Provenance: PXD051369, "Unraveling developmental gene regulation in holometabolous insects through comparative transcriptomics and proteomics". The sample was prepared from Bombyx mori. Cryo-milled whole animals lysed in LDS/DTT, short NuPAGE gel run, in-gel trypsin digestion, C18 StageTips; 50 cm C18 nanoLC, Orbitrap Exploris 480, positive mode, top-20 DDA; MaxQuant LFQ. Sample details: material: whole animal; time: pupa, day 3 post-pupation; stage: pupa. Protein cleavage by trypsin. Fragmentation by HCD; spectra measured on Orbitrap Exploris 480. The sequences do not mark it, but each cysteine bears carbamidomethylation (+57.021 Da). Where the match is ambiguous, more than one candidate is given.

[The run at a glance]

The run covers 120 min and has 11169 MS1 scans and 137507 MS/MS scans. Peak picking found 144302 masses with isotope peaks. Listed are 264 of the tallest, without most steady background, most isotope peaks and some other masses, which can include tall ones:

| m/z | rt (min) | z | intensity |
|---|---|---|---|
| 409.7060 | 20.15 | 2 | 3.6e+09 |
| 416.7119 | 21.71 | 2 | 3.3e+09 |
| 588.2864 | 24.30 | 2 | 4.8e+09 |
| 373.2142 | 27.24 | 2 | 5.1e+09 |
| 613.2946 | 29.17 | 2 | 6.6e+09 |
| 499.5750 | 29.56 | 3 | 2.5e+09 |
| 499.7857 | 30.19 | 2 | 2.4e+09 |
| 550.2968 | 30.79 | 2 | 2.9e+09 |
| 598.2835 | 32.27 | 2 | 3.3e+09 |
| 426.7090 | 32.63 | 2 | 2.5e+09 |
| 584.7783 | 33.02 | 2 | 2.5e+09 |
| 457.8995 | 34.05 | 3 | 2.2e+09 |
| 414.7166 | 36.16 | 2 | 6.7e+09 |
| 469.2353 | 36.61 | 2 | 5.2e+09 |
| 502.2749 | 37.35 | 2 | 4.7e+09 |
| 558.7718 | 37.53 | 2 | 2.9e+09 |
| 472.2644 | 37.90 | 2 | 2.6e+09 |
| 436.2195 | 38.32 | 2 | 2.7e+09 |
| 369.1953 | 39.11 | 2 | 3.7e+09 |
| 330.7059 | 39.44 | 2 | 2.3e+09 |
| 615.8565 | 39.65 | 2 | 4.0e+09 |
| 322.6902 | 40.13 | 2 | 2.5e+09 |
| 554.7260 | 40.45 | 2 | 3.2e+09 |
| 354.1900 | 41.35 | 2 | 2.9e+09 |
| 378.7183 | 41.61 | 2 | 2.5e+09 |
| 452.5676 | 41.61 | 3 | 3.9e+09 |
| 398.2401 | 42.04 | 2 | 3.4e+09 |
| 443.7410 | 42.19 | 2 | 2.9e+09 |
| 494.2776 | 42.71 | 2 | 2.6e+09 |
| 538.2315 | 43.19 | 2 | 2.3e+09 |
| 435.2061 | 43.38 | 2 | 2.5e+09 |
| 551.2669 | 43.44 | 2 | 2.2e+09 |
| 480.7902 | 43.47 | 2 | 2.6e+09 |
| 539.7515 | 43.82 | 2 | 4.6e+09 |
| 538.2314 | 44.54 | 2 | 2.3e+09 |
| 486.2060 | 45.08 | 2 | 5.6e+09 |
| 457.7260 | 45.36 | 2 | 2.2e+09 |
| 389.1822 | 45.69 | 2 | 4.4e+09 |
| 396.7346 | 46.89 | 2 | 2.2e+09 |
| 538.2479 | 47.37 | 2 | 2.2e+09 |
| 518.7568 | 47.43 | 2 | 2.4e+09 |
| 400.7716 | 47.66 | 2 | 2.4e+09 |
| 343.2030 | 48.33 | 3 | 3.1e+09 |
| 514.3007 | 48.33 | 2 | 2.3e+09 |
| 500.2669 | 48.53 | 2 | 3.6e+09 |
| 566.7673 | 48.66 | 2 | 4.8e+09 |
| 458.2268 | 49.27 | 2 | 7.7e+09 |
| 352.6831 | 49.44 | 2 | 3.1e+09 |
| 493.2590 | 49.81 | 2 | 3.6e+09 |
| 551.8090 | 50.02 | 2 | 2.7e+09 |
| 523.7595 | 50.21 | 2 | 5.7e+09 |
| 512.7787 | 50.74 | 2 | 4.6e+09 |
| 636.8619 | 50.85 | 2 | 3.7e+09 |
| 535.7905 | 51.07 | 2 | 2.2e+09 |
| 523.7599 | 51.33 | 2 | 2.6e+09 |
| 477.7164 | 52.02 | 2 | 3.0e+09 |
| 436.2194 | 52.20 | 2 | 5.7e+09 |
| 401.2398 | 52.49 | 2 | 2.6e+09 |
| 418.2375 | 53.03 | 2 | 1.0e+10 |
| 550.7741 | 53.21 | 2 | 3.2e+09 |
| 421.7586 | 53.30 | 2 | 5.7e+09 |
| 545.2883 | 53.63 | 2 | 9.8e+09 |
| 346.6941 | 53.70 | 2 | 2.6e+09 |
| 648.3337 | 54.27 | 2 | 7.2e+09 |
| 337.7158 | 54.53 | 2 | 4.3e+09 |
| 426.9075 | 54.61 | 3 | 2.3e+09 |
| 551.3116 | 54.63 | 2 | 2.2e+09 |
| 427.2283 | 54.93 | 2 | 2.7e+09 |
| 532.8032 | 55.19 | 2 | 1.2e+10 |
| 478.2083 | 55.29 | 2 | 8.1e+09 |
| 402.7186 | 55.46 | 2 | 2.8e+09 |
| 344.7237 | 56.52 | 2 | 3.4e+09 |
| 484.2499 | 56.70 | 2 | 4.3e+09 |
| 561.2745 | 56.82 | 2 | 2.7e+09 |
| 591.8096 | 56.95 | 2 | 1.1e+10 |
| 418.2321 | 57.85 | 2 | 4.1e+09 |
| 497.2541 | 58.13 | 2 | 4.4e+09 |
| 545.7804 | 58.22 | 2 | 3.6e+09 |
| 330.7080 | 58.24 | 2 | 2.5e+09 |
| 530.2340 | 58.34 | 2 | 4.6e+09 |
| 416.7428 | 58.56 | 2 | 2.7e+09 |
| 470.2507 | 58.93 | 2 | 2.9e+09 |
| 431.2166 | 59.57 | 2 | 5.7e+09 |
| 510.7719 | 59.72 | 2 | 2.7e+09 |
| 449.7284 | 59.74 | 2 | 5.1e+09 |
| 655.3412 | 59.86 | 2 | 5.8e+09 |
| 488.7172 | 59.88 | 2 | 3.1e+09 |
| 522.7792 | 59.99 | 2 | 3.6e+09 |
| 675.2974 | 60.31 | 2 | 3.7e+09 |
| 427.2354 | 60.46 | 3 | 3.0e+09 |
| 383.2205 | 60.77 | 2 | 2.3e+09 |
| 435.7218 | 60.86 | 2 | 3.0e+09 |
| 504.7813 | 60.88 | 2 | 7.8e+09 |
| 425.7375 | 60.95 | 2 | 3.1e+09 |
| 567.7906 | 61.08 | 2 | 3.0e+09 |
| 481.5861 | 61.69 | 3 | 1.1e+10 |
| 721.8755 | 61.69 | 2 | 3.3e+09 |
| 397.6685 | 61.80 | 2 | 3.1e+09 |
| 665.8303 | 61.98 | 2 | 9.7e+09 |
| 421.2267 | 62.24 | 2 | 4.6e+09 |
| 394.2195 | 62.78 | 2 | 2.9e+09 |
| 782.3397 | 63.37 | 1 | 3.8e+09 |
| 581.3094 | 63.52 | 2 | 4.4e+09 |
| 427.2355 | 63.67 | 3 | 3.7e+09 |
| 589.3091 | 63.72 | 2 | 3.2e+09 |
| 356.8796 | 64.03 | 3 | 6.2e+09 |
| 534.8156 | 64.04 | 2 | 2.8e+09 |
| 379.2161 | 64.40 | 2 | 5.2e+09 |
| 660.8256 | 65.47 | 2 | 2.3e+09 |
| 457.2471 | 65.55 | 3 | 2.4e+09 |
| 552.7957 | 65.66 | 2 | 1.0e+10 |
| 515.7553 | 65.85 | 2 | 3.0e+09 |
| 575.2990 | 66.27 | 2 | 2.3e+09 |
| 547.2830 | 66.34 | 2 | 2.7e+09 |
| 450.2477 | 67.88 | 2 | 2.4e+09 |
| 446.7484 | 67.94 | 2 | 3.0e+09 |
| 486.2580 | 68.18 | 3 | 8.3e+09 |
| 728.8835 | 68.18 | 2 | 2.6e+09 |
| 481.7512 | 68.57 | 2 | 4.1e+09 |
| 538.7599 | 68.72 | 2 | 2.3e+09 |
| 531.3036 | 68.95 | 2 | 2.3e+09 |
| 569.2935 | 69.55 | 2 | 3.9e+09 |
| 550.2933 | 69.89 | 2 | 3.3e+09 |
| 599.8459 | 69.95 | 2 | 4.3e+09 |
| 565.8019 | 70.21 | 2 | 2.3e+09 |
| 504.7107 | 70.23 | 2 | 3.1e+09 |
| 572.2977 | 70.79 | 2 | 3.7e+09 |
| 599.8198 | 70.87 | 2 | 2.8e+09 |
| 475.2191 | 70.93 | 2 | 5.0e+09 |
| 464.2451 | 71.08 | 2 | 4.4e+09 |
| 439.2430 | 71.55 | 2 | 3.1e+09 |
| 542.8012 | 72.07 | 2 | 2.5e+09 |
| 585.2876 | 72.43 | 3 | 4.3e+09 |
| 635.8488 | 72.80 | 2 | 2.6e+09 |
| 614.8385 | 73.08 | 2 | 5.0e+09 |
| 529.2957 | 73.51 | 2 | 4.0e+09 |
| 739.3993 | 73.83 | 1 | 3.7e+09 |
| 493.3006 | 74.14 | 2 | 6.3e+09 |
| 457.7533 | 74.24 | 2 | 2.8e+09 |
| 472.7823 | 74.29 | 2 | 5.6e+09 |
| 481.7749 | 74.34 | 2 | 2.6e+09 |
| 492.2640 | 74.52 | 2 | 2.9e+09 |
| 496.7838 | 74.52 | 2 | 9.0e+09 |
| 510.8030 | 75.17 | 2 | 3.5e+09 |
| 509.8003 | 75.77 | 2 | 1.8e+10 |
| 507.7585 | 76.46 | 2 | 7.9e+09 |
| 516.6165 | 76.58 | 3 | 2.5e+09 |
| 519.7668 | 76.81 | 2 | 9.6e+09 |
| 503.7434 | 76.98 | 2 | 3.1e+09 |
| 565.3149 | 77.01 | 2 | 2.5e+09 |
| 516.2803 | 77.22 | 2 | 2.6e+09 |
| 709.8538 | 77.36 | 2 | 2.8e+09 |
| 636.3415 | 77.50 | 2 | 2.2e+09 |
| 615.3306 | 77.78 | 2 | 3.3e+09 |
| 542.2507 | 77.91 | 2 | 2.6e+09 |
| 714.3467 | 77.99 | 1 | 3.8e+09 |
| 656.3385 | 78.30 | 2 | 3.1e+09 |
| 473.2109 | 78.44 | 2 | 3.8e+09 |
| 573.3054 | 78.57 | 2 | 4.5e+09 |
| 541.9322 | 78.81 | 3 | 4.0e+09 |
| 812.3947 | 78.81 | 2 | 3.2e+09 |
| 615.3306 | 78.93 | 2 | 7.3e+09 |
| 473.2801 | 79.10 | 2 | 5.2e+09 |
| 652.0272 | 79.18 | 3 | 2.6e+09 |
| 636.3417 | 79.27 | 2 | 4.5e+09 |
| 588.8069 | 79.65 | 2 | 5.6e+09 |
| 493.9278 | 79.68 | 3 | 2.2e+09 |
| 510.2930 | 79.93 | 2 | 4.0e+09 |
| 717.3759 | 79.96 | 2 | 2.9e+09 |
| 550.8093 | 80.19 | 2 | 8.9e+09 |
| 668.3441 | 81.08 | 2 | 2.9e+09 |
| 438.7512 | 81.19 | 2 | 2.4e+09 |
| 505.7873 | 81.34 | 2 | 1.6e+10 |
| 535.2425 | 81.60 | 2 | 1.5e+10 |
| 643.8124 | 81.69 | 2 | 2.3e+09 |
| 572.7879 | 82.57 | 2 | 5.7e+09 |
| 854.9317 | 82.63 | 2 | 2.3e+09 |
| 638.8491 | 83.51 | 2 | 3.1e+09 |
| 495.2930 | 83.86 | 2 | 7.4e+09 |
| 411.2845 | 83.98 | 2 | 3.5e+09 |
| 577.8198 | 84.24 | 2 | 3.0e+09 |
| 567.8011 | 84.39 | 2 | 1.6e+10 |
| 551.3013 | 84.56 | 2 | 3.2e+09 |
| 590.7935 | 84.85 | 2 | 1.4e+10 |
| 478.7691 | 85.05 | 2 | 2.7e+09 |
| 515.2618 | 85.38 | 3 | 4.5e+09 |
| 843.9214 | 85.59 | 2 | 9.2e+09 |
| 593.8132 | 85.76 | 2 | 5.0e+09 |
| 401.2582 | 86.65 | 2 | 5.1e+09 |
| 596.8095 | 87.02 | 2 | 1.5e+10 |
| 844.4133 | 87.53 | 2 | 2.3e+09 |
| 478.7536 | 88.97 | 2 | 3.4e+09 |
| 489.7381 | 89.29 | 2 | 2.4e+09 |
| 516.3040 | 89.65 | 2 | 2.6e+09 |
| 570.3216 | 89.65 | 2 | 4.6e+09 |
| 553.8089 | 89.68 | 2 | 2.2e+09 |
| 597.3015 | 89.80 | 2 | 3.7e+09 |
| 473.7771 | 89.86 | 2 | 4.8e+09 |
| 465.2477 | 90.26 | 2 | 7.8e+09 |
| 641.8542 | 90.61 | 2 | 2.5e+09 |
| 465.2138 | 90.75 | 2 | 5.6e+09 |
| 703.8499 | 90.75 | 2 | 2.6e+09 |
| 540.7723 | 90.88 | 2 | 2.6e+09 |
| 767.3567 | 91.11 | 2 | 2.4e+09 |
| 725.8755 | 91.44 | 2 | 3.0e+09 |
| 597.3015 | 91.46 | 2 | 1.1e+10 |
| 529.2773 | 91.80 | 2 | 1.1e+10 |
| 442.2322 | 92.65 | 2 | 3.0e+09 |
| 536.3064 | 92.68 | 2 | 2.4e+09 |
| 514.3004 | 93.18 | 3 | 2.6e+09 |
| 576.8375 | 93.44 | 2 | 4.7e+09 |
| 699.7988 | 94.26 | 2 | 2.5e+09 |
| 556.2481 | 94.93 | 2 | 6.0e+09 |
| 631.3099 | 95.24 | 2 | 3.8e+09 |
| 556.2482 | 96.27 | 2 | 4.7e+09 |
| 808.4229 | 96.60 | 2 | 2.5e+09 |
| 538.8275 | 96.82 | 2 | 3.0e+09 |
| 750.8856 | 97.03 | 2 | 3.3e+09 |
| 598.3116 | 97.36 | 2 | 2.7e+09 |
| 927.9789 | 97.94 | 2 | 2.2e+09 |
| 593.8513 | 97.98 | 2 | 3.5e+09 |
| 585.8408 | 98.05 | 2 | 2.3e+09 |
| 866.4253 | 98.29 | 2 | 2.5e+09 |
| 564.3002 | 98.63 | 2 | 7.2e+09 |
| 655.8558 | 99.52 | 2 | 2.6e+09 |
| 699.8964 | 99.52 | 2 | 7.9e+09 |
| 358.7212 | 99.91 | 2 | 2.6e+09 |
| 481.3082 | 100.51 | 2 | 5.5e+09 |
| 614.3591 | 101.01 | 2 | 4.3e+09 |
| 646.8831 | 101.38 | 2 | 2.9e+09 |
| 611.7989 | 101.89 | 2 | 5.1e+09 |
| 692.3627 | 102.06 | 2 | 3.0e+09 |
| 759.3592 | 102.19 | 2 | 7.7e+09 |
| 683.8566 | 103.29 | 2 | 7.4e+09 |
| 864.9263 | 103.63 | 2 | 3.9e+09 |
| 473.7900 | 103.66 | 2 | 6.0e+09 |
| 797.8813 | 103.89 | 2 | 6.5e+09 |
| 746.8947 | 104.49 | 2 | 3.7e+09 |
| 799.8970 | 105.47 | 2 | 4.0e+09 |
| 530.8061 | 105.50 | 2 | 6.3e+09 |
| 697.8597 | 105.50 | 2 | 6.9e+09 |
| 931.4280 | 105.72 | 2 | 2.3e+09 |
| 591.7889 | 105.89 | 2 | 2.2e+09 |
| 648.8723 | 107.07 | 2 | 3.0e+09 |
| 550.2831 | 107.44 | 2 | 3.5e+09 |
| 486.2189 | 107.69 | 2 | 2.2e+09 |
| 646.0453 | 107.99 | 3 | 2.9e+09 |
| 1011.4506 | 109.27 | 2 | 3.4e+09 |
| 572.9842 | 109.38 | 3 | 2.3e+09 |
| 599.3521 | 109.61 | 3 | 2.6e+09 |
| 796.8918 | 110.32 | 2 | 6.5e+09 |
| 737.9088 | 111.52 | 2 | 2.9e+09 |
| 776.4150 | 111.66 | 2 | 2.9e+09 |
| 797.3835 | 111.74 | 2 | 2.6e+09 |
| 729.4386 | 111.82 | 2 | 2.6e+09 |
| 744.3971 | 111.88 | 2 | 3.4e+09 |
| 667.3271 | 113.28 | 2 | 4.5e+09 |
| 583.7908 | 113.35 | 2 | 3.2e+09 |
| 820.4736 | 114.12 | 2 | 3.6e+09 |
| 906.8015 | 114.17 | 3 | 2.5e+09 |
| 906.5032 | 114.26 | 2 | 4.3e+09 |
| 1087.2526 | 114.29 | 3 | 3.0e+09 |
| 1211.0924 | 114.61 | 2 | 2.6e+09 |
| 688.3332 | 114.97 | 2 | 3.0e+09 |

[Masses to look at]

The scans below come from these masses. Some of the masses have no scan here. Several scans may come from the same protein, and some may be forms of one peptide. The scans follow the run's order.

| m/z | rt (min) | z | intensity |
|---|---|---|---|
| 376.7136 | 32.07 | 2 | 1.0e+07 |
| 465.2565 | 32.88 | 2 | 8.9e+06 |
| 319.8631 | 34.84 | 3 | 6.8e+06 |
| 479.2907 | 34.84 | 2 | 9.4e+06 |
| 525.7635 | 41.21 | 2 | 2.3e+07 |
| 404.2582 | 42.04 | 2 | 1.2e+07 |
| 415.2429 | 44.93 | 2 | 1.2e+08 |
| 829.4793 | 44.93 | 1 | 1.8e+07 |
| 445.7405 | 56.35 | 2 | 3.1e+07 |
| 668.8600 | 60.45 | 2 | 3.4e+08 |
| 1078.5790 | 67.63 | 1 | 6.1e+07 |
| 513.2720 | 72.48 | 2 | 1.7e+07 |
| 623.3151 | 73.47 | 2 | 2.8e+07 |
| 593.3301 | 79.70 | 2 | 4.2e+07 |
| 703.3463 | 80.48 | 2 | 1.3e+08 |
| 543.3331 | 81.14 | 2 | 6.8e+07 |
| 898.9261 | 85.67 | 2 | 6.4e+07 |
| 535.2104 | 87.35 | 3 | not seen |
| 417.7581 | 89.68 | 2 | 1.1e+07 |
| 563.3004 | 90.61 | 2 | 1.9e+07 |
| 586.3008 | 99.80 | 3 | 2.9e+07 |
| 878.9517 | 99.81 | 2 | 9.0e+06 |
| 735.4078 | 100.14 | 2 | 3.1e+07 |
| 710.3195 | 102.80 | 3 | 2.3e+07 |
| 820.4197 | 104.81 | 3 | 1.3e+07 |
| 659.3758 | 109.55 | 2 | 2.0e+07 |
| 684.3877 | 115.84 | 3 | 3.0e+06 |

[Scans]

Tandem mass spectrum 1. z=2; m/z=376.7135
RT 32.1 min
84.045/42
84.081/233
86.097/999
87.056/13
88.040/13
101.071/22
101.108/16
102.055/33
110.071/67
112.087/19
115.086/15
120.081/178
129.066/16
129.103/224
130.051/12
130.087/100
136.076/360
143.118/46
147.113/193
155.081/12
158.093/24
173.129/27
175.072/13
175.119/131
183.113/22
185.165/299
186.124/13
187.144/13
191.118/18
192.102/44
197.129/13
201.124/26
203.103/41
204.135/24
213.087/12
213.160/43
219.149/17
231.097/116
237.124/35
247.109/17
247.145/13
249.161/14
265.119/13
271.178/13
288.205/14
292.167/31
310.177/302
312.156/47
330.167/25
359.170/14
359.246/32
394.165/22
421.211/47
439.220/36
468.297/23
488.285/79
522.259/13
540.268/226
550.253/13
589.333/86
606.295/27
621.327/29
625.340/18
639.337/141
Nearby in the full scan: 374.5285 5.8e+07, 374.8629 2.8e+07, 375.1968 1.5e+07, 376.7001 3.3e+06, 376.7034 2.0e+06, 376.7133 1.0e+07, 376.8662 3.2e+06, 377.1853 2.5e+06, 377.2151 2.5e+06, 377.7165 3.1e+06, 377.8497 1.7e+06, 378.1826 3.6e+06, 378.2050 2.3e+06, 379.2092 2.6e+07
Explained peaks: nothing assigned
Assignment: unassigned

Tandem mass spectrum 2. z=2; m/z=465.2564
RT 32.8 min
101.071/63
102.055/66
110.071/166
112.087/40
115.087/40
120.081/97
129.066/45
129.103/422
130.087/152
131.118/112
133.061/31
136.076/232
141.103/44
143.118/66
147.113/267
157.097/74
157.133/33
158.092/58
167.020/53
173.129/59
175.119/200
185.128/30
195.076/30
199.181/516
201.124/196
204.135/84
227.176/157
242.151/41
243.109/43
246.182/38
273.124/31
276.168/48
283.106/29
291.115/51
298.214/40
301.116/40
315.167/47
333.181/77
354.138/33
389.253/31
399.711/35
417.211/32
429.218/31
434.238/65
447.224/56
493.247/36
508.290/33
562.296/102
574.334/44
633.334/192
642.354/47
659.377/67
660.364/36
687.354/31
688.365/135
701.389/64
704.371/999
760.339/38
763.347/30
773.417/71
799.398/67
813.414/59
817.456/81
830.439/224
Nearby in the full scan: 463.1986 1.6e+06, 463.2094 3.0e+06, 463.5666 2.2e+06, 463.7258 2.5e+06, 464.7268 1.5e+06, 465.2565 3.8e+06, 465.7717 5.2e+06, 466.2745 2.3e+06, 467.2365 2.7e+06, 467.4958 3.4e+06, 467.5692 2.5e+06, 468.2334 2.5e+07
Explained peaks: [(147.113, "y1+"), (204.135, "y2+"), (333.181, "y3+"), (688.365, "y7+"), (242.151, "b2+"), (129.103, "y1-H2O+"), (130.087, "y1-NH3+"), (315.167, "y3-H2O+"), (799.398, "y8-NH3+"), (399.711, "y8-H2O++"), (101.071, "immonium Q"), (102.055, "immonium E")]
Assignment: LQGNALEGK
P(correct): 0.90
Protein: AAA+ ATPase domain-containing protein (101745802, A0A8R1WFB2)

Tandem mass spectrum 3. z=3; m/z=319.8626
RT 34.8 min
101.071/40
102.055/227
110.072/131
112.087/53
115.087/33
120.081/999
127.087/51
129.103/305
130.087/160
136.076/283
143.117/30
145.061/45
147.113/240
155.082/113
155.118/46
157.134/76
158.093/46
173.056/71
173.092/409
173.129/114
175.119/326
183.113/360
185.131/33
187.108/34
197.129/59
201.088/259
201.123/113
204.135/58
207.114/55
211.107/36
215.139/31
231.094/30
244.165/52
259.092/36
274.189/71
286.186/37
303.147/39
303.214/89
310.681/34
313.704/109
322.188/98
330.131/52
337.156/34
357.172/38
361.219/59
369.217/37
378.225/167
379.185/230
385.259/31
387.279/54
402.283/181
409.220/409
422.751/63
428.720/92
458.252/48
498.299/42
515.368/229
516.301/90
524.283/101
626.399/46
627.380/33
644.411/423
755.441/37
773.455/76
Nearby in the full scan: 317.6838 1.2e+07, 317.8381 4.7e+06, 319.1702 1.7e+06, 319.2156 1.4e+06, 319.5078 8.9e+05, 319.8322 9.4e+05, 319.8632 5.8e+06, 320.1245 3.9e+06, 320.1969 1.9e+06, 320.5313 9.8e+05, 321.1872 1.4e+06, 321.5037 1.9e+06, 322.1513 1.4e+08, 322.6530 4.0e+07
Explained peaks: [(147.113, "y1+"), (303.214, "y2+"), (402.283, "y3+"), (515.368, "y4+"), (644.411, "y5+"), (773.455, "y6+"), (422.751, "y7++"), (185.131, "b2+"), (129.103, "y1-H2O+"), (130.087, "y1-NH3+"), (286.186, "y2-NH3+"), (385.259, "y3-NH3+"), (626.399, "y5-H2O+"), (627.380, "y5-NH3+"), (313.704, "y5-H2O++"), (755.441, "y6-H2O+"), (378.225, "y6-H2O++"), (157.134, "a2+"), (330.131, "internal-AEE"), (102.055, "immonium E"), (112.087, "immonium R-NH3")]
Assignment: IAEEIVRK
P(correct): 0.99
Protein: Ubiquitin-conjugating enzyme E2 G2 (A0A8R1WL70)

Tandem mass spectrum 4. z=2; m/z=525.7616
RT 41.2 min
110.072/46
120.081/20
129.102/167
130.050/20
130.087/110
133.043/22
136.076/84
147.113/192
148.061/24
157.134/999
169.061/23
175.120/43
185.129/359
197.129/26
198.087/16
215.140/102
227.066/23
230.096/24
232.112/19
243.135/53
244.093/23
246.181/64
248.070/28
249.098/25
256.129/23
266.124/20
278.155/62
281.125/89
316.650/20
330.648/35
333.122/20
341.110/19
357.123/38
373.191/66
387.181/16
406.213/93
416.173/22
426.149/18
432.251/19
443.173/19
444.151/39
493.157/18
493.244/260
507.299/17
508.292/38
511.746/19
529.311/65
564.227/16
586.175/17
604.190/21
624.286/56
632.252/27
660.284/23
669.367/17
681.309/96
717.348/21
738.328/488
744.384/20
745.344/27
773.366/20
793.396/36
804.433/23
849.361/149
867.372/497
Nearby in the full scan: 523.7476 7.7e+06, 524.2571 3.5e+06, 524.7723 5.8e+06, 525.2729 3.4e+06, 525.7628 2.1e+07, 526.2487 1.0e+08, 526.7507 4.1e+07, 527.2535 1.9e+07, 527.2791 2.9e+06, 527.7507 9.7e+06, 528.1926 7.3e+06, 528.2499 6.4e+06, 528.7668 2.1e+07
Explained peaks: [(147.113, "y1+"), (243.135, "b2+"), (129.102, "y1-H2O+"), (130.087, "y1-NH3+"), (744.384, "y7-CH4SO+"), (215.140, "a2+")]
Assignment: ELANDITM[Oxidation]K
P(correct): 0.90
Protein: AAA+ ATPase domain-containing protein (101745802, A0A8R1WFB2)

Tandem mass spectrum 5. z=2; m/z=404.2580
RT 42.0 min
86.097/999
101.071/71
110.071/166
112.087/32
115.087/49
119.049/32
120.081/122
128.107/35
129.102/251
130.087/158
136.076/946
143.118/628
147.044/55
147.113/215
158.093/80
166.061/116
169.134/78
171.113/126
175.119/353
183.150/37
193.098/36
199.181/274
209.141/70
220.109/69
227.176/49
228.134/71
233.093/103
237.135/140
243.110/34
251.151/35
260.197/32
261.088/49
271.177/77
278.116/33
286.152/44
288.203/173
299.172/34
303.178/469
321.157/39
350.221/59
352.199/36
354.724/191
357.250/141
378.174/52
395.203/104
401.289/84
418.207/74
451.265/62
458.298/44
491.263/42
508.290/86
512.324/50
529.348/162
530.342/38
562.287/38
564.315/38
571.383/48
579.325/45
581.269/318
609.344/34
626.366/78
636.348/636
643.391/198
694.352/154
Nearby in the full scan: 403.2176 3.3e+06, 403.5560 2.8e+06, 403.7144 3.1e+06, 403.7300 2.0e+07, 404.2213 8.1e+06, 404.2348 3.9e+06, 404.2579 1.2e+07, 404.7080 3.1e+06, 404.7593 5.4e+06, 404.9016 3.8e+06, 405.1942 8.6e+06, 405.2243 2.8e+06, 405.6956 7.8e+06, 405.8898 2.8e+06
Explained peaks: [(147.113, "y1+"), (260.197, "y2+"), (357.250, "y3+"), (458.298, "y4+"), (571.383, "y5+"), (354.724, "y6++"), (237.135, "b2+"), (350.221, "b3+"), (451.265, "b4+"), (129.102, "y1-H2O+"), (130.087, "y1-NH3+"), (643.391, "b6-H2O+"), (209.141, "a2+"), (352.199, "internal-HLT"), (86.097, "immonium L/I"), (110.071, "immonium H")]
Assignment: VHLTPLK
P(correct): 0.99
Protein: AAA+ ATPase domain-containing protein (101745802, A0A8R1WFB2)

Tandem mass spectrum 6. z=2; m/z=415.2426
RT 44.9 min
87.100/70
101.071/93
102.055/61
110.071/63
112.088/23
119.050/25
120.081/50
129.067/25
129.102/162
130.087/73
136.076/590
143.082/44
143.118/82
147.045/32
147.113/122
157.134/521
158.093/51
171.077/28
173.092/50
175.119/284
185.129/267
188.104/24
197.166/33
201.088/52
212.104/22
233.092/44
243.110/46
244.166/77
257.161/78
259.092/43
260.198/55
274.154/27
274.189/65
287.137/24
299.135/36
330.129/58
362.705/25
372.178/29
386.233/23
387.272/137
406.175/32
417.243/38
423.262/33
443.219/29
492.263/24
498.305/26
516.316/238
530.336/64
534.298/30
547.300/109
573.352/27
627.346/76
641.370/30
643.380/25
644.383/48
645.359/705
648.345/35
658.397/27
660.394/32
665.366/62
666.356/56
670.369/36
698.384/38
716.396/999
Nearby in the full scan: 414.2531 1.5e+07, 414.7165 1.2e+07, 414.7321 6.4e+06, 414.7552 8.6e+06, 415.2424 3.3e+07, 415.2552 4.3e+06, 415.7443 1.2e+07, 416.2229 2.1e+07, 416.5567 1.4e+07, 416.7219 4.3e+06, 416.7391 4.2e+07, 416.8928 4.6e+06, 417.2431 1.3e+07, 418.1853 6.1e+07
Compared with scan 3, the neutral mass is about 128.10 Da lighter. The peaks in common include that scan's b2+. Moved by the same mass: that scan's y2+ to 175.119 (y1+ here), y3+ to 274.189 (y2+ here), y4+ to 387.272 (y3+ here), y5+ to 516.316 (y4+ here), y6+ to 645.359 (y5+ here).
Explained peaks: [(175.119, "y1+"), (274.189, "y2+"), (387.272, "y3+"), (516.316, "y4+"), (645.359, "y5+"), (716.396, "y6+"), (185.129, "b2+"), (443.219, "b4+"), (158.093, "y1-NH3+"), (257.161, "y2-NH3+"), (498.305, "y4-H2O+"), (627.346, "y5-H2O+"), (698.384, "y6-H2O+"), (157.134, "a2+"), (173.092, "internal-AE-CO"), (201.088, "internal-AE"), (259.092, "internal-EE"), (330.129, "internal-AEE"), (372.178, "internal-EEI"), (102.055, "immonium E"), (112.088, "immonium R-NH3")]
Assignment: IAEEIVR
P(correct): 0.99
Protein: Ubiquitin-conjugating enzyme E2 G2 (A0A8R1WL70)

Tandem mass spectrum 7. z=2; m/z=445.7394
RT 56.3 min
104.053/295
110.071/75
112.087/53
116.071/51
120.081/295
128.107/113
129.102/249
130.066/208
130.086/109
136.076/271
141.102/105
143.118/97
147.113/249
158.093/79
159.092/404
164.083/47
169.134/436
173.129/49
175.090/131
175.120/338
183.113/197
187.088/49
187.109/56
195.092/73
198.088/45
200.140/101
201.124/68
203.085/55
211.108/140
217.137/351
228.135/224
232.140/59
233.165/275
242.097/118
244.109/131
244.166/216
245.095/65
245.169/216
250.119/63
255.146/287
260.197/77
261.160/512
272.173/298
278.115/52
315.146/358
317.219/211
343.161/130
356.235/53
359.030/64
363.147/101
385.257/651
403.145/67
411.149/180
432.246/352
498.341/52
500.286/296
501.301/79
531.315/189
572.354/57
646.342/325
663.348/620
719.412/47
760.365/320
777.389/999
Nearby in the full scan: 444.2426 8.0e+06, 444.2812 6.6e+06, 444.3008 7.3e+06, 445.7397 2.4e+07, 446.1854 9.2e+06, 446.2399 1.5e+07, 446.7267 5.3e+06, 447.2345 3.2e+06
Explained peaks: [(147.113, "y1+"), (260.197, "y2+"), (317.219, "y3+"), (432.246, "y4+"), (531.315, "y5+"), (646.342, "y6+"), (777.389, "y7+"), (129.102, "y1-H2O+"), (130.086, "y1-NH3+"), (217.137, "a2+"), (104.053, "immonium M")]
Assignment: IMDVN[Deamidated]GLK
P(correct): 0.99
Protein: Ras-related protein Rab-18 (A0A8R2QS89)

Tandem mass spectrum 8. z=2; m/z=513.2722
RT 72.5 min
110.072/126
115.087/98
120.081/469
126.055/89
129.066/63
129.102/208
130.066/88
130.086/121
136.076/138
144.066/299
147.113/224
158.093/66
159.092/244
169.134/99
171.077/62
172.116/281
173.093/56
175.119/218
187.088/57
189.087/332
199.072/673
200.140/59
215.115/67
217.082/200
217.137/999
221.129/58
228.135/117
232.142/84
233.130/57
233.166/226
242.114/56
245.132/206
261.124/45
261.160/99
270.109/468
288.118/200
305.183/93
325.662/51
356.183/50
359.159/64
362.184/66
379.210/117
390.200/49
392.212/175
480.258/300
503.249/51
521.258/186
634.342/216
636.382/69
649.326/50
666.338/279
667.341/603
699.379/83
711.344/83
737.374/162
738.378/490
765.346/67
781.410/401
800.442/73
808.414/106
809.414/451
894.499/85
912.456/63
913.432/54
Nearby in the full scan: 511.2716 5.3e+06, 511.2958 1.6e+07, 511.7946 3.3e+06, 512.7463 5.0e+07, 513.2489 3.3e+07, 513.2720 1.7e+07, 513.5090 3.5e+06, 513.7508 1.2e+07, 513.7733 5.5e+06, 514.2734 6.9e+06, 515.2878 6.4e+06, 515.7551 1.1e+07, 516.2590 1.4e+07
Explained peaks: [(147.113, "y1+"), (305.183, "y3+"), (392.212, "y4+"), (521.258, "y5+"), (634.342, "y6+"), (781.410, "y7+"), (894.499, "y8+"), (245.132, "b2+"), (129.102, "y1-H2O+"), (130.086, "y1-NH3+"), (200.140, "y2-H2O+"), (503.249, "y5-H2O+"), (217.137, "a2+"), (390.200, "internal-FIE"), (120.081, "immonium F")]
Assignment: MLFIESSAK
P(correct): 0.99
Protein: Ras-related protein Rab-18 (A0A8R2QS89)
Apparently also in the isolation window: DTAAWTFGR (2+), giving y1+ 175.119, b2+ 217.082, y2+ 232.142, b3+ 288.118, b4+ 359.159, y3+ 379.210, y4+ 480.258, y5+ 666.338, y6+ 737.374, y7+ 808.414

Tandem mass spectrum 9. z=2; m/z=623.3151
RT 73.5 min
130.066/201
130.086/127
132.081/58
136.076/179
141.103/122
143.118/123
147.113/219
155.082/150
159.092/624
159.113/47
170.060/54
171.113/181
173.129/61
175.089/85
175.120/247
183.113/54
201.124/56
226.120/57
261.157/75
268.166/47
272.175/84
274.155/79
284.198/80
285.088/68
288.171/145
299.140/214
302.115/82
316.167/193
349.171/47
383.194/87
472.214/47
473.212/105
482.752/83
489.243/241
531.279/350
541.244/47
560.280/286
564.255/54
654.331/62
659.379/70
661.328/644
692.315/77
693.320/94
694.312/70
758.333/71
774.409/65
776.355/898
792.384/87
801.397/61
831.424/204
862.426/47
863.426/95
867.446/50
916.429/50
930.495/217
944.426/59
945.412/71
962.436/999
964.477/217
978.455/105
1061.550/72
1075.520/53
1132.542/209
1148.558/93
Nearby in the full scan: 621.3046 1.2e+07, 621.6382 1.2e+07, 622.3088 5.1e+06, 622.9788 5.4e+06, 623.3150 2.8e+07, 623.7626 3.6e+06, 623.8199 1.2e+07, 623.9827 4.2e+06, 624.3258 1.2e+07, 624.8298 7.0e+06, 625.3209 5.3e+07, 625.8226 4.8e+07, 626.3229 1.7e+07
Explained peaks: [(175.120, "y1+"), (489.243, "y4+"), (560.280, "y5+"), (661.328, "y6+"), (776.355, "y7+"), (962.436, "y8+"), (1075.520, "y9+"), (1132.542, "y10+"), (171.113, "b2+"), (284.198, "b3+"), (472.214, "y4-NH3+"), (944.426, "y8-H2O+"), (945.412, "y8-NH3+"), (473.212, "y8-NH3++"), (143.118, "a2+"), (302.115, "internal-WD"), (159.092, "immonium W")]
Assignment: LGIWDTAGQER
P(correct): 0.99
Protein: Ras-related protein Rab-18 (A0A8R2QS89)

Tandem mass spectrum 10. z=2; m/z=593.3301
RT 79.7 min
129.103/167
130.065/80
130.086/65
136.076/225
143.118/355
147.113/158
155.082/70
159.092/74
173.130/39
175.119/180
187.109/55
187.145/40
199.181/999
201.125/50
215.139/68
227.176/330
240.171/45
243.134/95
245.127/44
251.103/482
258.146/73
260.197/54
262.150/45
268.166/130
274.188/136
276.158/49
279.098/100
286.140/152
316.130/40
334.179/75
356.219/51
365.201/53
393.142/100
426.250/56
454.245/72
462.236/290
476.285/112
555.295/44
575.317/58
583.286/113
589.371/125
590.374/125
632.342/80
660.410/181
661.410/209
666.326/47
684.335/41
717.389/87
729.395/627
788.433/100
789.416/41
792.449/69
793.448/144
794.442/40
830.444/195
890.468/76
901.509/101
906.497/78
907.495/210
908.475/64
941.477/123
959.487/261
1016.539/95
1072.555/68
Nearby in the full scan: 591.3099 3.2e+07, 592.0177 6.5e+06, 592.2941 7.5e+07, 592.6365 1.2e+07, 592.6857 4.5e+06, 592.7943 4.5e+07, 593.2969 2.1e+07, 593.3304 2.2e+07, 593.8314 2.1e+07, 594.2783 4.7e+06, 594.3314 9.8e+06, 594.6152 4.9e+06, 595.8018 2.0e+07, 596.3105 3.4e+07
Explained peaks: [(147.113, "y1+"), (276.158, "y2+"), (462.236, "y3+"), (575.317, "y4+"), (632.342, "y5+"), (729.395, "y6+"), (365.201, "y6++"), (830.444, "y7+"), (959.487, "y8+"), (227.176, "b2+"), (356.219, "b3+"), (129.103, "y1-H2O+"), (130.086, "y1-NH3+"), (258.146, "y2-H2O+"), (941.477, "y8-H2O+"), (199.181, "a2+"), (155.082, "internal-PG"), (215.139, "internal-IE-CO"), (243.134, "internal-IE"), (268.166, "internal-PGL"), (316.130, "internal-WE"), (454.245, "internal-PGLW"), (583.286, "internal-PGLWE"), (159.092, "immonium W")]
Assignment: IIETPGLWEK
P(correct): 0.99
Protein: Ras-related protein Rab-18 (A0A8R2QS89)

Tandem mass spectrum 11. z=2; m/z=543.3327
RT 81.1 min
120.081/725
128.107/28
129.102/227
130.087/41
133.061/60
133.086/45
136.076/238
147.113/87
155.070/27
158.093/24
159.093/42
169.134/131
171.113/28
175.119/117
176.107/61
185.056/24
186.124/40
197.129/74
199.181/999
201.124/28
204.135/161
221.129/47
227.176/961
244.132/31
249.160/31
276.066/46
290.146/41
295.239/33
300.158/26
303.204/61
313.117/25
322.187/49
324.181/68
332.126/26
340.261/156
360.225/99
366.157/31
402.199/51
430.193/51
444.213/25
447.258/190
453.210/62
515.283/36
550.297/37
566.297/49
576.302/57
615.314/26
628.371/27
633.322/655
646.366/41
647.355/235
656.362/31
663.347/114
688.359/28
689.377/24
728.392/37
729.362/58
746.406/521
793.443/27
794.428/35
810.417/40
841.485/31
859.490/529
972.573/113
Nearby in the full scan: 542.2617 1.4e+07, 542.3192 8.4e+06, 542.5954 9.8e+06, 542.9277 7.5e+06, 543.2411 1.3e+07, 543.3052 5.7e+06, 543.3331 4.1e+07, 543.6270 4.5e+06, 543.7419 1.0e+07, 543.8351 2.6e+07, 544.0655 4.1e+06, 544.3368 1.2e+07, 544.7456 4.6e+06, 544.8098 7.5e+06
Explained peaks: [(147.113, "y1+"), (204.135, "y2+"), (303.204, "y3+"), (360.225, "y4+"), (447.258, "y5+"), (576.302, "y6+"), (633.322, "y7+"), (746.406, "y8+"), (859.490, "y9+"), (972.573, "y10+"), (227.176, "b2+"), (340.261, "b3+"), (129.102, "y1-H2O+"), (130.087, "y1-NH3+"), (186.124, "y2-H2O+"), (615.314, "y7-H2O+"), (728.392, "y8-H2O+"), (841.485, "y9-H2O+"), (199.181, "a2+"), (171.113, "internal-LG"), (244.132, "internal-SGV"), (300.158, "internal-LGE")]
Assignment: ILLLGESGVGK
P(correct): 0.99
Protein: Ras-related protein Rab-18 (A0A8R2QS89)

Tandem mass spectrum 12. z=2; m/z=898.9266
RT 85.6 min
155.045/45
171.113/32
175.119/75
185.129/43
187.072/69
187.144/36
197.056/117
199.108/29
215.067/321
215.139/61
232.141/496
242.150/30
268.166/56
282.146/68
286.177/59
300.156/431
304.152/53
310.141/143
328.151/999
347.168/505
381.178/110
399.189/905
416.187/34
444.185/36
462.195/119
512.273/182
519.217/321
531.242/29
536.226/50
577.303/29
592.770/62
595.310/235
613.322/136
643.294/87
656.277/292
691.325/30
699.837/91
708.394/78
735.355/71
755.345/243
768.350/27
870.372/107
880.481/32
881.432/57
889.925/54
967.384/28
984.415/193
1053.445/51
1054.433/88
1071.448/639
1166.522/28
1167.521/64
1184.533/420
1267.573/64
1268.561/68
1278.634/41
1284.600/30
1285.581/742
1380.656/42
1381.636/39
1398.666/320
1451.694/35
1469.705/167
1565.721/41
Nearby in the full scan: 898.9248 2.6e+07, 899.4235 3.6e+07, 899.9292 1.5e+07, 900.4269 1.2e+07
Explained peaks: nothing assigned
Assignment: unidentified

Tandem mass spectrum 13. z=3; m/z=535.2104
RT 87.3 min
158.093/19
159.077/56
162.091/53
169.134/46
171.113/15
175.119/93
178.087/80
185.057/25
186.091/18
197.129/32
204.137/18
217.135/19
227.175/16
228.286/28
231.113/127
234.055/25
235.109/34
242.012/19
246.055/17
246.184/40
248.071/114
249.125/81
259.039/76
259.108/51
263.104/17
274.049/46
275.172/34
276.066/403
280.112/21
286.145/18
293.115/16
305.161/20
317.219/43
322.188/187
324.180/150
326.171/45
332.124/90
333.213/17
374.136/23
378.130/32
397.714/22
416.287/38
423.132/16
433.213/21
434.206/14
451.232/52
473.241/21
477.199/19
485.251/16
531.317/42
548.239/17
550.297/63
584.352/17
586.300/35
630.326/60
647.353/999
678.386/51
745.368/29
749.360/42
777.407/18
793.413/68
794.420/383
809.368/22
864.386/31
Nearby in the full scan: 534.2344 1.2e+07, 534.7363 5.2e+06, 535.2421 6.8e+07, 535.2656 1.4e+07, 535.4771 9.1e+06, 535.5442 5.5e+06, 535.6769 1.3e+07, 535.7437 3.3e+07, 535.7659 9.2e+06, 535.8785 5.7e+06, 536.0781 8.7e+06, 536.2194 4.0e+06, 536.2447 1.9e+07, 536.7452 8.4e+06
Explained peaks: nothing assigned
Assignment: no peptide assigned
A peptide near this m/z would explain some peaks: DCFPVEFR (2+), giving y1+ 175.119, b2+ 276.066, y2+ 322.188, b3+ 423.132, y3+ 451.232, y4+ 550.297, y5+ 647.353, y6+ 794.420

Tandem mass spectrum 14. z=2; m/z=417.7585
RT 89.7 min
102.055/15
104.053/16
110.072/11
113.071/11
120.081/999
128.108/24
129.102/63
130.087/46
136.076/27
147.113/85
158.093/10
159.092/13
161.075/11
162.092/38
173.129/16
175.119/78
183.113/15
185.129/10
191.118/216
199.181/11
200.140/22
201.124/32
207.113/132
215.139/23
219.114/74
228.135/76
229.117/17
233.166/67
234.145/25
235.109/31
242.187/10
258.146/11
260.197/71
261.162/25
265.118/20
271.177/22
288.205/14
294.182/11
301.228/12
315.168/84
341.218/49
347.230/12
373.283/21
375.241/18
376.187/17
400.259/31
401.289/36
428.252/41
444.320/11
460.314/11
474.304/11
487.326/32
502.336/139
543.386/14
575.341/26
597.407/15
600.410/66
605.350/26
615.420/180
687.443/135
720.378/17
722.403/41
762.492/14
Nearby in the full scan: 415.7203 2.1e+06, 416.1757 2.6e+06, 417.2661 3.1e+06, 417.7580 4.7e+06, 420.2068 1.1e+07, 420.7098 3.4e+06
Explained peaks: [(147.113, "y1+"), (260.197, "y2+"), (373.283, "y3+"), (487.326, "y4+"), (600.410, "y5+"), (687.443, "y6+"), (235.109, "b2+"), (129.102, "y1-H2O+"), (130.087, "y1-NH3+"), (242.187, "y2-H2O+"), (207.113, "a2+"), (173.129, "internal-SL-CO"), (183.113, "internal-SL-H2O"), (200.140, "internal-LN-CO"), (201.124, "internal-SL"), (228.135, "internal-LN"), (315.168, "internal-SLN"), (341.218, "internal-LNI"), (428.252, "internal-SLNI"), (120.081, "immonium F")]
Assignment: FSLNILK
P(correct): 0.90
Protein: Nucleolar protein 11 (A0A8R2AP44)

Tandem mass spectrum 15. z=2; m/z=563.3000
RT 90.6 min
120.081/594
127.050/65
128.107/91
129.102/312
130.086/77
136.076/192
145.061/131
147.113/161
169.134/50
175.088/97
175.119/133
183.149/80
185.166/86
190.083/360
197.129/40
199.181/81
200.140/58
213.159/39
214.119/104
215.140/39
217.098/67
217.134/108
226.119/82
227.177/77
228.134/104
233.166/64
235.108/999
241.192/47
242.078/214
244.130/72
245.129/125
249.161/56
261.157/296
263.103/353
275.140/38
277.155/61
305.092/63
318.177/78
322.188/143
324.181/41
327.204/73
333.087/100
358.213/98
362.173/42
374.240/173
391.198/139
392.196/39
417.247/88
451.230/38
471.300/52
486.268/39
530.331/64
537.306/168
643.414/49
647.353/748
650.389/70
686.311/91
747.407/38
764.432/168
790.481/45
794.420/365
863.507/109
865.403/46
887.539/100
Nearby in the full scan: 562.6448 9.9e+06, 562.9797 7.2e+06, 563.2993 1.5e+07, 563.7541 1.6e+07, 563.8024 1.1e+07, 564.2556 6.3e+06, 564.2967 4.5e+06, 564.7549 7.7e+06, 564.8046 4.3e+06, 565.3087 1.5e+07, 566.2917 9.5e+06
Explained peaks: [(147.113, "y1+"), (261.157, "y2+"), (374.240, "y3+"), (537.306, "y4+"), (650.389, "y5+"), (764.432, "y6+"), (863.507, "y7+"), (263.103, "b2+"), (362.173, "b3+"), (129.102, "y1-H2O+"), (130.086, "y1-NH3+"), (244.130, "y2-NH3+"), (747.407, "y6-NH3+"), (235.108, "a2+"), (327.204, "internal-VNL"), (391.198, "internal-NLY"), (120.081, "immonium F"), (136.076, "immonium Y")]
Assignment: DFVNLYLNK
P(correct): 0.99
Protein: AAA+ ATPase domain-containing protein (101745802, A0A8R1WFB2)
Apparently also in the isolation window: VKNDDNIPFLLVGNK (3+), giving y3+ 318.177, y4+ 417.247, y5+ 530.331, y6+ 643.414, b6+ 686.311, y7+ 790.481, y8+ 887.539

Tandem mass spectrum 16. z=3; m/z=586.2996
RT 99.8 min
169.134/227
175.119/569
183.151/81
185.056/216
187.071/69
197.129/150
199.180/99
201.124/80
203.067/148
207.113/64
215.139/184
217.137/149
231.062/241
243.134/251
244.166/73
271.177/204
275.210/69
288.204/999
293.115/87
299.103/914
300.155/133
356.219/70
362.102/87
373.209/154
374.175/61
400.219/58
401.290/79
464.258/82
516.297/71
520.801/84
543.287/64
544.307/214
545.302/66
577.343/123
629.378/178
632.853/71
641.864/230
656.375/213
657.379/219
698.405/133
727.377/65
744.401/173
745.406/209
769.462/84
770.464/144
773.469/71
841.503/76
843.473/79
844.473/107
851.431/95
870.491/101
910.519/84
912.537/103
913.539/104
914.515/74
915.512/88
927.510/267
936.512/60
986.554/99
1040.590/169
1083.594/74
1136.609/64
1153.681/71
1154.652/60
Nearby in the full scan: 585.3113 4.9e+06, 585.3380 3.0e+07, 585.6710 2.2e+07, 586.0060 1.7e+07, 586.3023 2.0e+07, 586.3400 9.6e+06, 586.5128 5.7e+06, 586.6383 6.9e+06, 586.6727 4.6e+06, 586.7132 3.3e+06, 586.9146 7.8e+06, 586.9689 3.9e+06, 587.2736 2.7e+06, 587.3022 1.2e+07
Explained peaks: [(373.209, "y3+"), (870.491, "y7+"), (927.510, "y8+"), (464.258, "y8++"), (1040.590, "y9+"), (520.801, "y9++"), (1153.681, "y10+"), (577.343, "y10++"), (641.864, "y11++"), (698.405, "y12++"), (231.062, "b2+"), (362.102, "b3+"), (632.853, "y11-H2O++"), (203.067, "a2+"), (356.219, "internal-IEL"), (374.175, "internal-MIE")]
Assignment: DDMIELLGPRPFPEK
P(correct): 0.90
Protein: AAA+ ATPase domain-containing protein (101745802, A0A8R1WFB2)
Apparently also in the isolation window: TRDGLLIAAVDLNLNR (3+), giving y1+ 175.119, b5+ 543.287, y5+ 629.378, b6+ 656.375, y6+ 744.401, b7+ 769.462, y7+ 843.473, y8+ 914.515

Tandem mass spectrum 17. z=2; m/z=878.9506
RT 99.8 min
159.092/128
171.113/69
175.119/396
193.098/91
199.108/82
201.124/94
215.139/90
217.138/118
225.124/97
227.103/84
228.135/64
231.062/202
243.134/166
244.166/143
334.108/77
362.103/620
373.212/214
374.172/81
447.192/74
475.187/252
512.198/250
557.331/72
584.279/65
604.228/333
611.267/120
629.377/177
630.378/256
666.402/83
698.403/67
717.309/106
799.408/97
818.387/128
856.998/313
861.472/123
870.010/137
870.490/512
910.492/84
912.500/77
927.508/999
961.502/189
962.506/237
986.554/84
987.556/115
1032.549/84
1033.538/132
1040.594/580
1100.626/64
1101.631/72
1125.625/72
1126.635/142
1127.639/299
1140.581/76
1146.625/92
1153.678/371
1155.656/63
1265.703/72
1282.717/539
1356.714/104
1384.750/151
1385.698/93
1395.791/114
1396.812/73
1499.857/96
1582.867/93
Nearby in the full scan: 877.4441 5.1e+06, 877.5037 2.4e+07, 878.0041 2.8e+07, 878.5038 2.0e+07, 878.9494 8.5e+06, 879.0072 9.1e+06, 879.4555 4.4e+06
Same neutral mass as scan 16, at another charge and at about the same time. Shared peaks include scan 16's b2+, b3+, y3+, y7+, y8+, y9+, y10+ and y12++.
Explained peaks: [(373.212, "y3+"), (870.490, "y7+"), (927.508, "y8+"), (1040.594, "y9+"), (1153.678, "y10+"), (1282.717, "y11+"), (1395.791, "y12+"), (698.403, "y12++"), (231.062, "b2+"), (362.103, "b3+"), (475.187, "b4+"), (604.228, "b5+"), (717.309, "b6+"), (1140.581, "b10+"), (910.492, "y8-NH3+"), (1265.703, "y11-NH3+"), (334.108, "a3+"), (447.192, "a4+"), (171.113, "internal-LG"), (199.108, "internal-PE-CO"), (215.139, "internal-IE-CO"), (225.124, "internal-IE-H2O"), (227.103, "internal-PE"), (243.134, "internal-IE"), (374.172, "internal-FPE")]
Assignment: DDMIELLGPRPFPEK
P(correct): 0.99
Protein: AAA+ ATPase domain-containing protein (101745802, A0A8R1WFB2)

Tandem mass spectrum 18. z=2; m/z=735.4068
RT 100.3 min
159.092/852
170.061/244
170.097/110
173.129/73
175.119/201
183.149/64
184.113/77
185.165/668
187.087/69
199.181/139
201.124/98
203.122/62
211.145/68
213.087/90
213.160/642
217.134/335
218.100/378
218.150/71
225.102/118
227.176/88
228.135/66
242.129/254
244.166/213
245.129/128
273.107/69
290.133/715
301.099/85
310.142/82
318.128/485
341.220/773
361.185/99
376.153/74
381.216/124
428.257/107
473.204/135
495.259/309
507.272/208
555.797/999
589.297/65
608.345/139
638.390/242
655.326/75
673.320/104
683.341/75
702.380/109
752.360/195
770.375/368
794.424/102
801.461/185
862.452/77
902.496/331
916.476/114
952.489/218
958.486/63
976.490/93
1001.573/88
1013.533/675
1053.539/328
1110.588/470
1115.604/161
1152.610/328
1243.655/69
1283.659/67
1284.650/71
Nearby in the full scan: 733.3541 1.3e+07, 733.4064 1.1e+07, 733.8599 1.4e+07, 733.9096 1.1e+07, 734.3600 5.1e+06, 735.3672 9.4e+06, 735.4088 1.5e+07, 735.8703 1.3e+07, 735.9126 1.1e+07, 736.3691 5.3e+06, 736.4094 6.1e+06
Explained peaks: [(244.166, "y2+"), (341.220, "y3+"), (428.257, "y4+"), (638.390, "y6+"), (801.461, "y7+"), (916.476, "y8+"), (1013.533, "y9+"), (507.272, "y9++"), (1110.588, "y10+"), (555.797, "y10++"), (213.160, "b2+"), (185.165, "a2+"), (310.142, "internal-PPD"), (376.153, "internal-PDY"), (473.204, "internal-PPDY"), (673.320, "internal-PDYPLS"), (683.341, "internal-PPDYPL")]
Assignment: LVFPPDYPLSPPK
P(correct): 0.99
Protein: Ubiquitin-conjugating enzyme E2 G2 (A0A8R1WL70)
Apparently also in the isolation window: WMVTGTWINYAK (2+), giving y2+ 218.150, b2+ 318.128, y3+ 381.216, y4+ 495.259, y5+ 608.345, y6+ 794.424, y8+ 952.489, y9+ 1053.539, y10+ 1152.610, y11+ 1283.659

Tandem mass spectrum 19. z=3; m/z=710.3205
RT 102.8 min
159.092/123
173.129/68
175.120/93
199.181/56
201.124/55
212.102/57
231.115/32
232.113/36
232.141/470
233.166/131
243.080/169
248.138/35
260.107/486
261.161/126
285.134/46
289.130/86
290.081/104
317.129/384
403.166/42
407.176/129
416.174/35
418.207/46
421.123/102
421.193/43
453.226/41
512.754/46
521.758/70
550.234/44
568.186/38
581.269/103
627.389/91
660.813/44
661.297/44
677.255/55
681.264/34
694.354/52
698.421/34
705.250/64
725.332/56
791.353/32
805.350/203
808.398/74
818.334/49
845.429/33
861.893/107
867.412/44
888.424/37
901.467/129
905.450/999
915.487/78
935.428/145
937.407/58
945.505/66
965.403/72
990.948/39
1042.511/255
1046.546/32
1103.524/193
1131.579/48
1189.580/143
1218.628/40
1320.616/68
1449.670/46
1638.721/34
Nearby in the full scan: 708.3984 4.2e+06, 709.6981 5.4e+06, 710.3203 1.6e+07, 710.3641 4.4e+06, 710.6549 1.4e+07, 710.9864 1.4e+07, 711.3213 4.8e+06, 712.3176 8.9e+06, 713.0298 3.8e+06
Explained peaks: [(175.120, "y1+"), (232.141, "y2+"), (418.207, "y4+"), (581.269, "y5+"), (694.354, "y6+"), (808.398, "y7+"), (905.450, "y8+"), (453.226, "y8++"), (1042.511, "y9+"), (521.758, "y9++"), (1189.580, "y10+"), (1320.616, "y11+"), (660.813, "y11++"), (1449.670, "y12+"), (725.332, "y12++"), (805.350, "y13++"), (861.893, "y14++"), (935.428, "y15++"), (260.107, "b2+"), (407.176, "b3+"), (888.424, "y8-NH3+"), (512.754, "y9-H2O++"), (990.948, "y16-NH3++"), (243.080, "b2-NH3+"), (232.113, "a2+"), (212.102, "internal-PN"), (233.166, "internal-FL-CO"), (261.161, "internal-FL"), (285.134, "internal-FH"), (290.081, "internal-CE"), (403.166, "internal-LCE"), (416.174, "internal-MFH"), (421.123, "internal-CEM"), (421.193, "internal-FLC"), (550.234, "internal-FLCE")]
Assignment: MQFLCEMFHPNIYADGR
P(correct): 0.99
Protein: Ubiquitin-conjugating enzyme E2 G2 (A0A8R1WL70)

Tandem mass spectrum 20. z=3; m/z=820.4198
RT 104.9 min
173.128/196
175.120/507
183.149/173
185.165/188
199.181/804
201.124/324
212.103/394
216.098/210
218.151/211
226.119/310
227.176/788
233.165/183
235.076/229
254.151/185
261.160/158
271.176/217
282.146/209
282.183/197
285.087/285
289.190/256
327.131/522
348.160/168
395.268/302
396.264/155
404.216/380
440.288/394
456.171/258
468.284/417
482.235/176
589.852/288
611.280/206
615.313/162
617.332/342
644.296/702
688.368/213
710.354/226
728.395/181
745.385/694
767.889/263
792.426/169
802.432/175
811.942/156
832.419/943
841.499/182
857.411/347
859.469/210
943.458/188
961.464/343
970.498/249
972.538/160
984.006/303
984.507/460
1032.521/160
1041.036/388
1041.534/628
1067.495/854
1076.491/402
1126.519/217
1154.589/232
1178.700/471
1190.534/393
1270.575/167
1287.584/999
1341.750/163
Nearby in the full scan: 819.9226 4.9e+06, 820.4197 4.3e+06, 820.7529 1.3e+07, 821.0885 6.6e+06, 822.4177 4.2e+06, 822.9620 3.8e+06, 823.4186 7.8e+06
Explained peaks: [(218.151, "y2+"), (289.190, "y3+"), (404.216, "y4+"), (617.332, "y6+"), (688.368, "y7+"), (745.385, "y8+"), (832.419, "y9+"), (961.464, "y10+"), (1076.491, "y11+"), (1190.534, "y12+"), (1287.584, "y13+"), (644.296, "y13++"), (227.176, "b2+"), (201.124, "y2-NH3+"), (271.176, "y3-H2O+"), (943.458, "y10-H2O+"), (1270.575, "y13-NH3+"), (841.499, "b8-H2O+"), (199.181, "a2+"), (216.098, "internal-SGA"), (327.131, "internal-PND"), (348.160, "internal-SM[Oxidation]L"), (456.171, "internal-EPND")]
Assignment: ILLSVVSM[Oxidation]LAEPNDESGANVDAAK
P(correct): 0.99
Protein: Ubiquitin-conjugating enzyme E2 G2 (A0A8R1WL70)

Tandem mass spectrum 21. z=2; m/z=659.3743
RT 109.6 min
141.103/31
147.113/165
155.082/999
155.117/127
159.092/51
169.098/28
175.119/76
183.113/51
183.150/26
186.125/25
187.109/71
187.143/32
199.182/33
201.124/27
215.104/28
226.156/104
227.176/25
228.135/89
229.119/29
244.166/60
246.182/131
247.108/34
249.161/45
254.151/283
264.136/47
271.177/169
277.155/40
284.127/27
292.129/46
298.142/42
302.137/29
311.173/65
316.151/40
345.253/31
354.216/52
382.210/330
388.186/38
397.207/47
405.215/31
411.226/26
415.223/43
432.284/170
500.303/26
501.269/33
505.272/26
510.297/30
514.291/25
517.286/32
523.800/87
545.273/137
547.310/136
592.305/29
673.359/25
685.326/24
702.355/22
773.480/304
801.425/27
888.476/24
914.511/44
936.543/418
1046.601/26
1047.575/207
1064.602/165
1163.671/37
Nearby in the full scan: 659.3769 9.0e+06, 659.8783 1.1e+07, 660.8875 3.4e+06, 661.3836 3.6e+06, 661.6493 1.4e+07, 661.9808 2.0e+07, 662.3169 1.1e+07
Explained peaks: nothing assigned
Assignment: no reliable match

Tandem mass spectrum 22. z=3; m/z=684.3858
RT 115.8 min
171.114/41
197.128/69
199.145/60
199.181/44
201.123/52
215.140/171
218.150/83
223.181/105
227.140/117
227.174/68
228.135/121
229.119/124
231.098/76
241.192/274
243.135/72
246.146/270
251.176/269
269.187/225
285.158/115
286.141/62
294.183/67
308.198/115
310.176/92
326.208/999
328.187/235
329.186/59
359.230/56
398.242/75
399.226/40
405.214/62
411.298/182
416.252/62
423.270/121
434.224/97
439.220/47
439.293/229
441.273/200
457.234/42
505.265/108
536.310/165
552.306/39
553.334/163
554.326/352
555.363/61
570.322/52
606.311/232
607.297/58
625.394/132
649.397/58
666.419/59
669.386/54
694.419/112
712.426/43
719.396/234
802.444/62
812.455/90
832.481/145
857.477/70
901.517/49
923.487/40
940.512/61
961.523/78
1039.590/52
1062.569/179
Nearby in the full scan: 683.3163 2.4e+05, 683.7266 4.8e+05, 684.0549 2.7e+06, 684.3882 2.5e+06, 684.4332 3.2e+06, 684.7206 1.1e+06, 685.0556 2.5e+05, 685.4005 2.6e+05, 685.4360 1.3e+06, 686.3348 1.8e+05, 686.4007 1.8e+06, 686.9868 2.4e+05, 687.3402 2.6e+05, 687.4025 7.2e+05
Explained peaks: nothing assigned
Assignment: unidentified

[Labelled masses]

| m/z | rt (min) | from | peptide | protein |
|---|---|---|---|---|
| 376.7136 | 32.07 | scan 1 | unlabelled | - |
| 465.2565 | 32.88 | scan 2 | LQGNALEGK | AAA+ ATPase domain-containing protein (A0A8R1WFB2) |
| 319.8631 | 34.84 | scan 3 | IAEEIVRK | Ubiquitin-conjugating enzyme E2 G2 (A0A8R1WL70) |
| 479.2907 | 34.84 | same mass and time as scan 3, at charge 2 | IAEEIVRK | Ubiquitin-conjugating enzyme E2 G2 (A0A8R1WL70) |
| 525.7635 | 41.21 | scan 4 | ELANDITM[Oxidation]K | AAA+ ATPase domain-containing protein (A0A8R1WFB2) |
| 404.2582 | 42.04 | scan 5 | VHLTPLK | AAA+ ATPase domain-containing protein (A0A8R1WFB2) |
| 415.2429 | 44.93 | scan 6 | IAEEIVR | Ubiquitin-conjugating enzyme E2 G2 (A0A8R1WL70) |
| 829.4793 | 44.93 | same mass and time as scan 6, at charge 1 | IAEEIVR | Ubiquitin-conjugating enzyme E2 G2 (A0A8R1WL70) |
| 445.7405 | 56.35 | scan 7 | IMDVN[Deamidated]GLK | Ras-related protein Rab-18 (A0A8R2QS89) |
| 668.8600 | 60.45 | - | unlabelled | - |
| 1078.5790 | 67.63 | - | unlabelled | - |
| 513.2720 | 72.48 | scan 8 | MLFIESSAK | Ras-related protein Rab-18 (A0A8R2QS89) |
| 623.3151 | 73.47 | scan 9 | LGIWDTAGQER | Ras-related protein Rab-18 (A0A8R2QS89) |
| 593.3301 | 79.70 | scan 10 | IIETPGLWEK | Ras-related protein Rab-18 (A0A8R2QS89) |
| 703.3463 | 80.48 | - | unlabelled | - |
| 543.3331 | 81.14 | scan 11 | ILLLGESGVGK | Ras-related protein Rab-18 (A0A8R2QS89) |
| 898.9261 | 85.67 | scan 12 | unlabelled | - |
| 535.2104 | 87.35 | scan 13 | unlabelled | - |
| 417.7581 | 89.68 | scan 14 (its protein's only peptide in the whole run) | FSLNILK | Nucleolar protein 11 (A0A8R2AP44) (rests on one peptide) |
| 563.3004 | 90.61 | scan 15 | DFVNLYLNK | AAA+ ATPase domain-containing protein (A0A8R1WFB2) |
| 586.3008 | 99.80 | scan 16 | DDMIELLGPRPFPEK | AAA+ ATPase domain-containing protein (A0A8R1WFB2) |
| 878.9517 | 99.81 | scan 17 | DDMIELLGPRPFPEK | AAA+ ATPase domain-containing protein (A0A8R1WFB2) |
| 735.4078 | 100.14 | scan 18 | LVFPPDYPLSPPK | Ubiquitin-conjugating enzyme E2 G2 (A0A8R1WL70) |
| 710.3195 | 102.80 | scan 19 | MQFLCEMFHPNIYADGR | Ubiquitin-conjugating enzyme E2 G2 (A0A8R1WL70) |
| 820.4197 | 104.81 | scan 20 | ILLSVVSM[Oxidation]LAEPNDESGANVDAAK | Ubiquitin-conjugating enzyme E2 G2 (A0A8R1WL70) |
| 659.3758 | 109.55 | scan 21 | unlabelled | - |
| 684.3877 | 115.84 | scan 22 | unlabelled | - |

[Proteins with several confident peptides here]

- Scans 2, 4, 5, 15, 16 and 17: 5 peptides of AAA+ ATPase domain-containing protein (101745802, A0A8R1WFB2). These scans cover residues 147-155, 173-181, 462-468, 506-514 and 710-724 of its 773 residues.
- Scans 3, 6, 18, 19 and 20: 5 peptides of Ubiquitin-conjugating enzyme E2 G2 (A0A8R1WL70). These scans cover residues 59-88, 120-143 and 155-162 of its 169 residues.
- Scans 7, 8, 9, 10 and 11: 5 peptides of Ras-related protein Rab-18 (A0A8R2QS89). These scans cover residues 13-23, 51-58, 61-71, 146-154 and 170-179 of its 208 residues.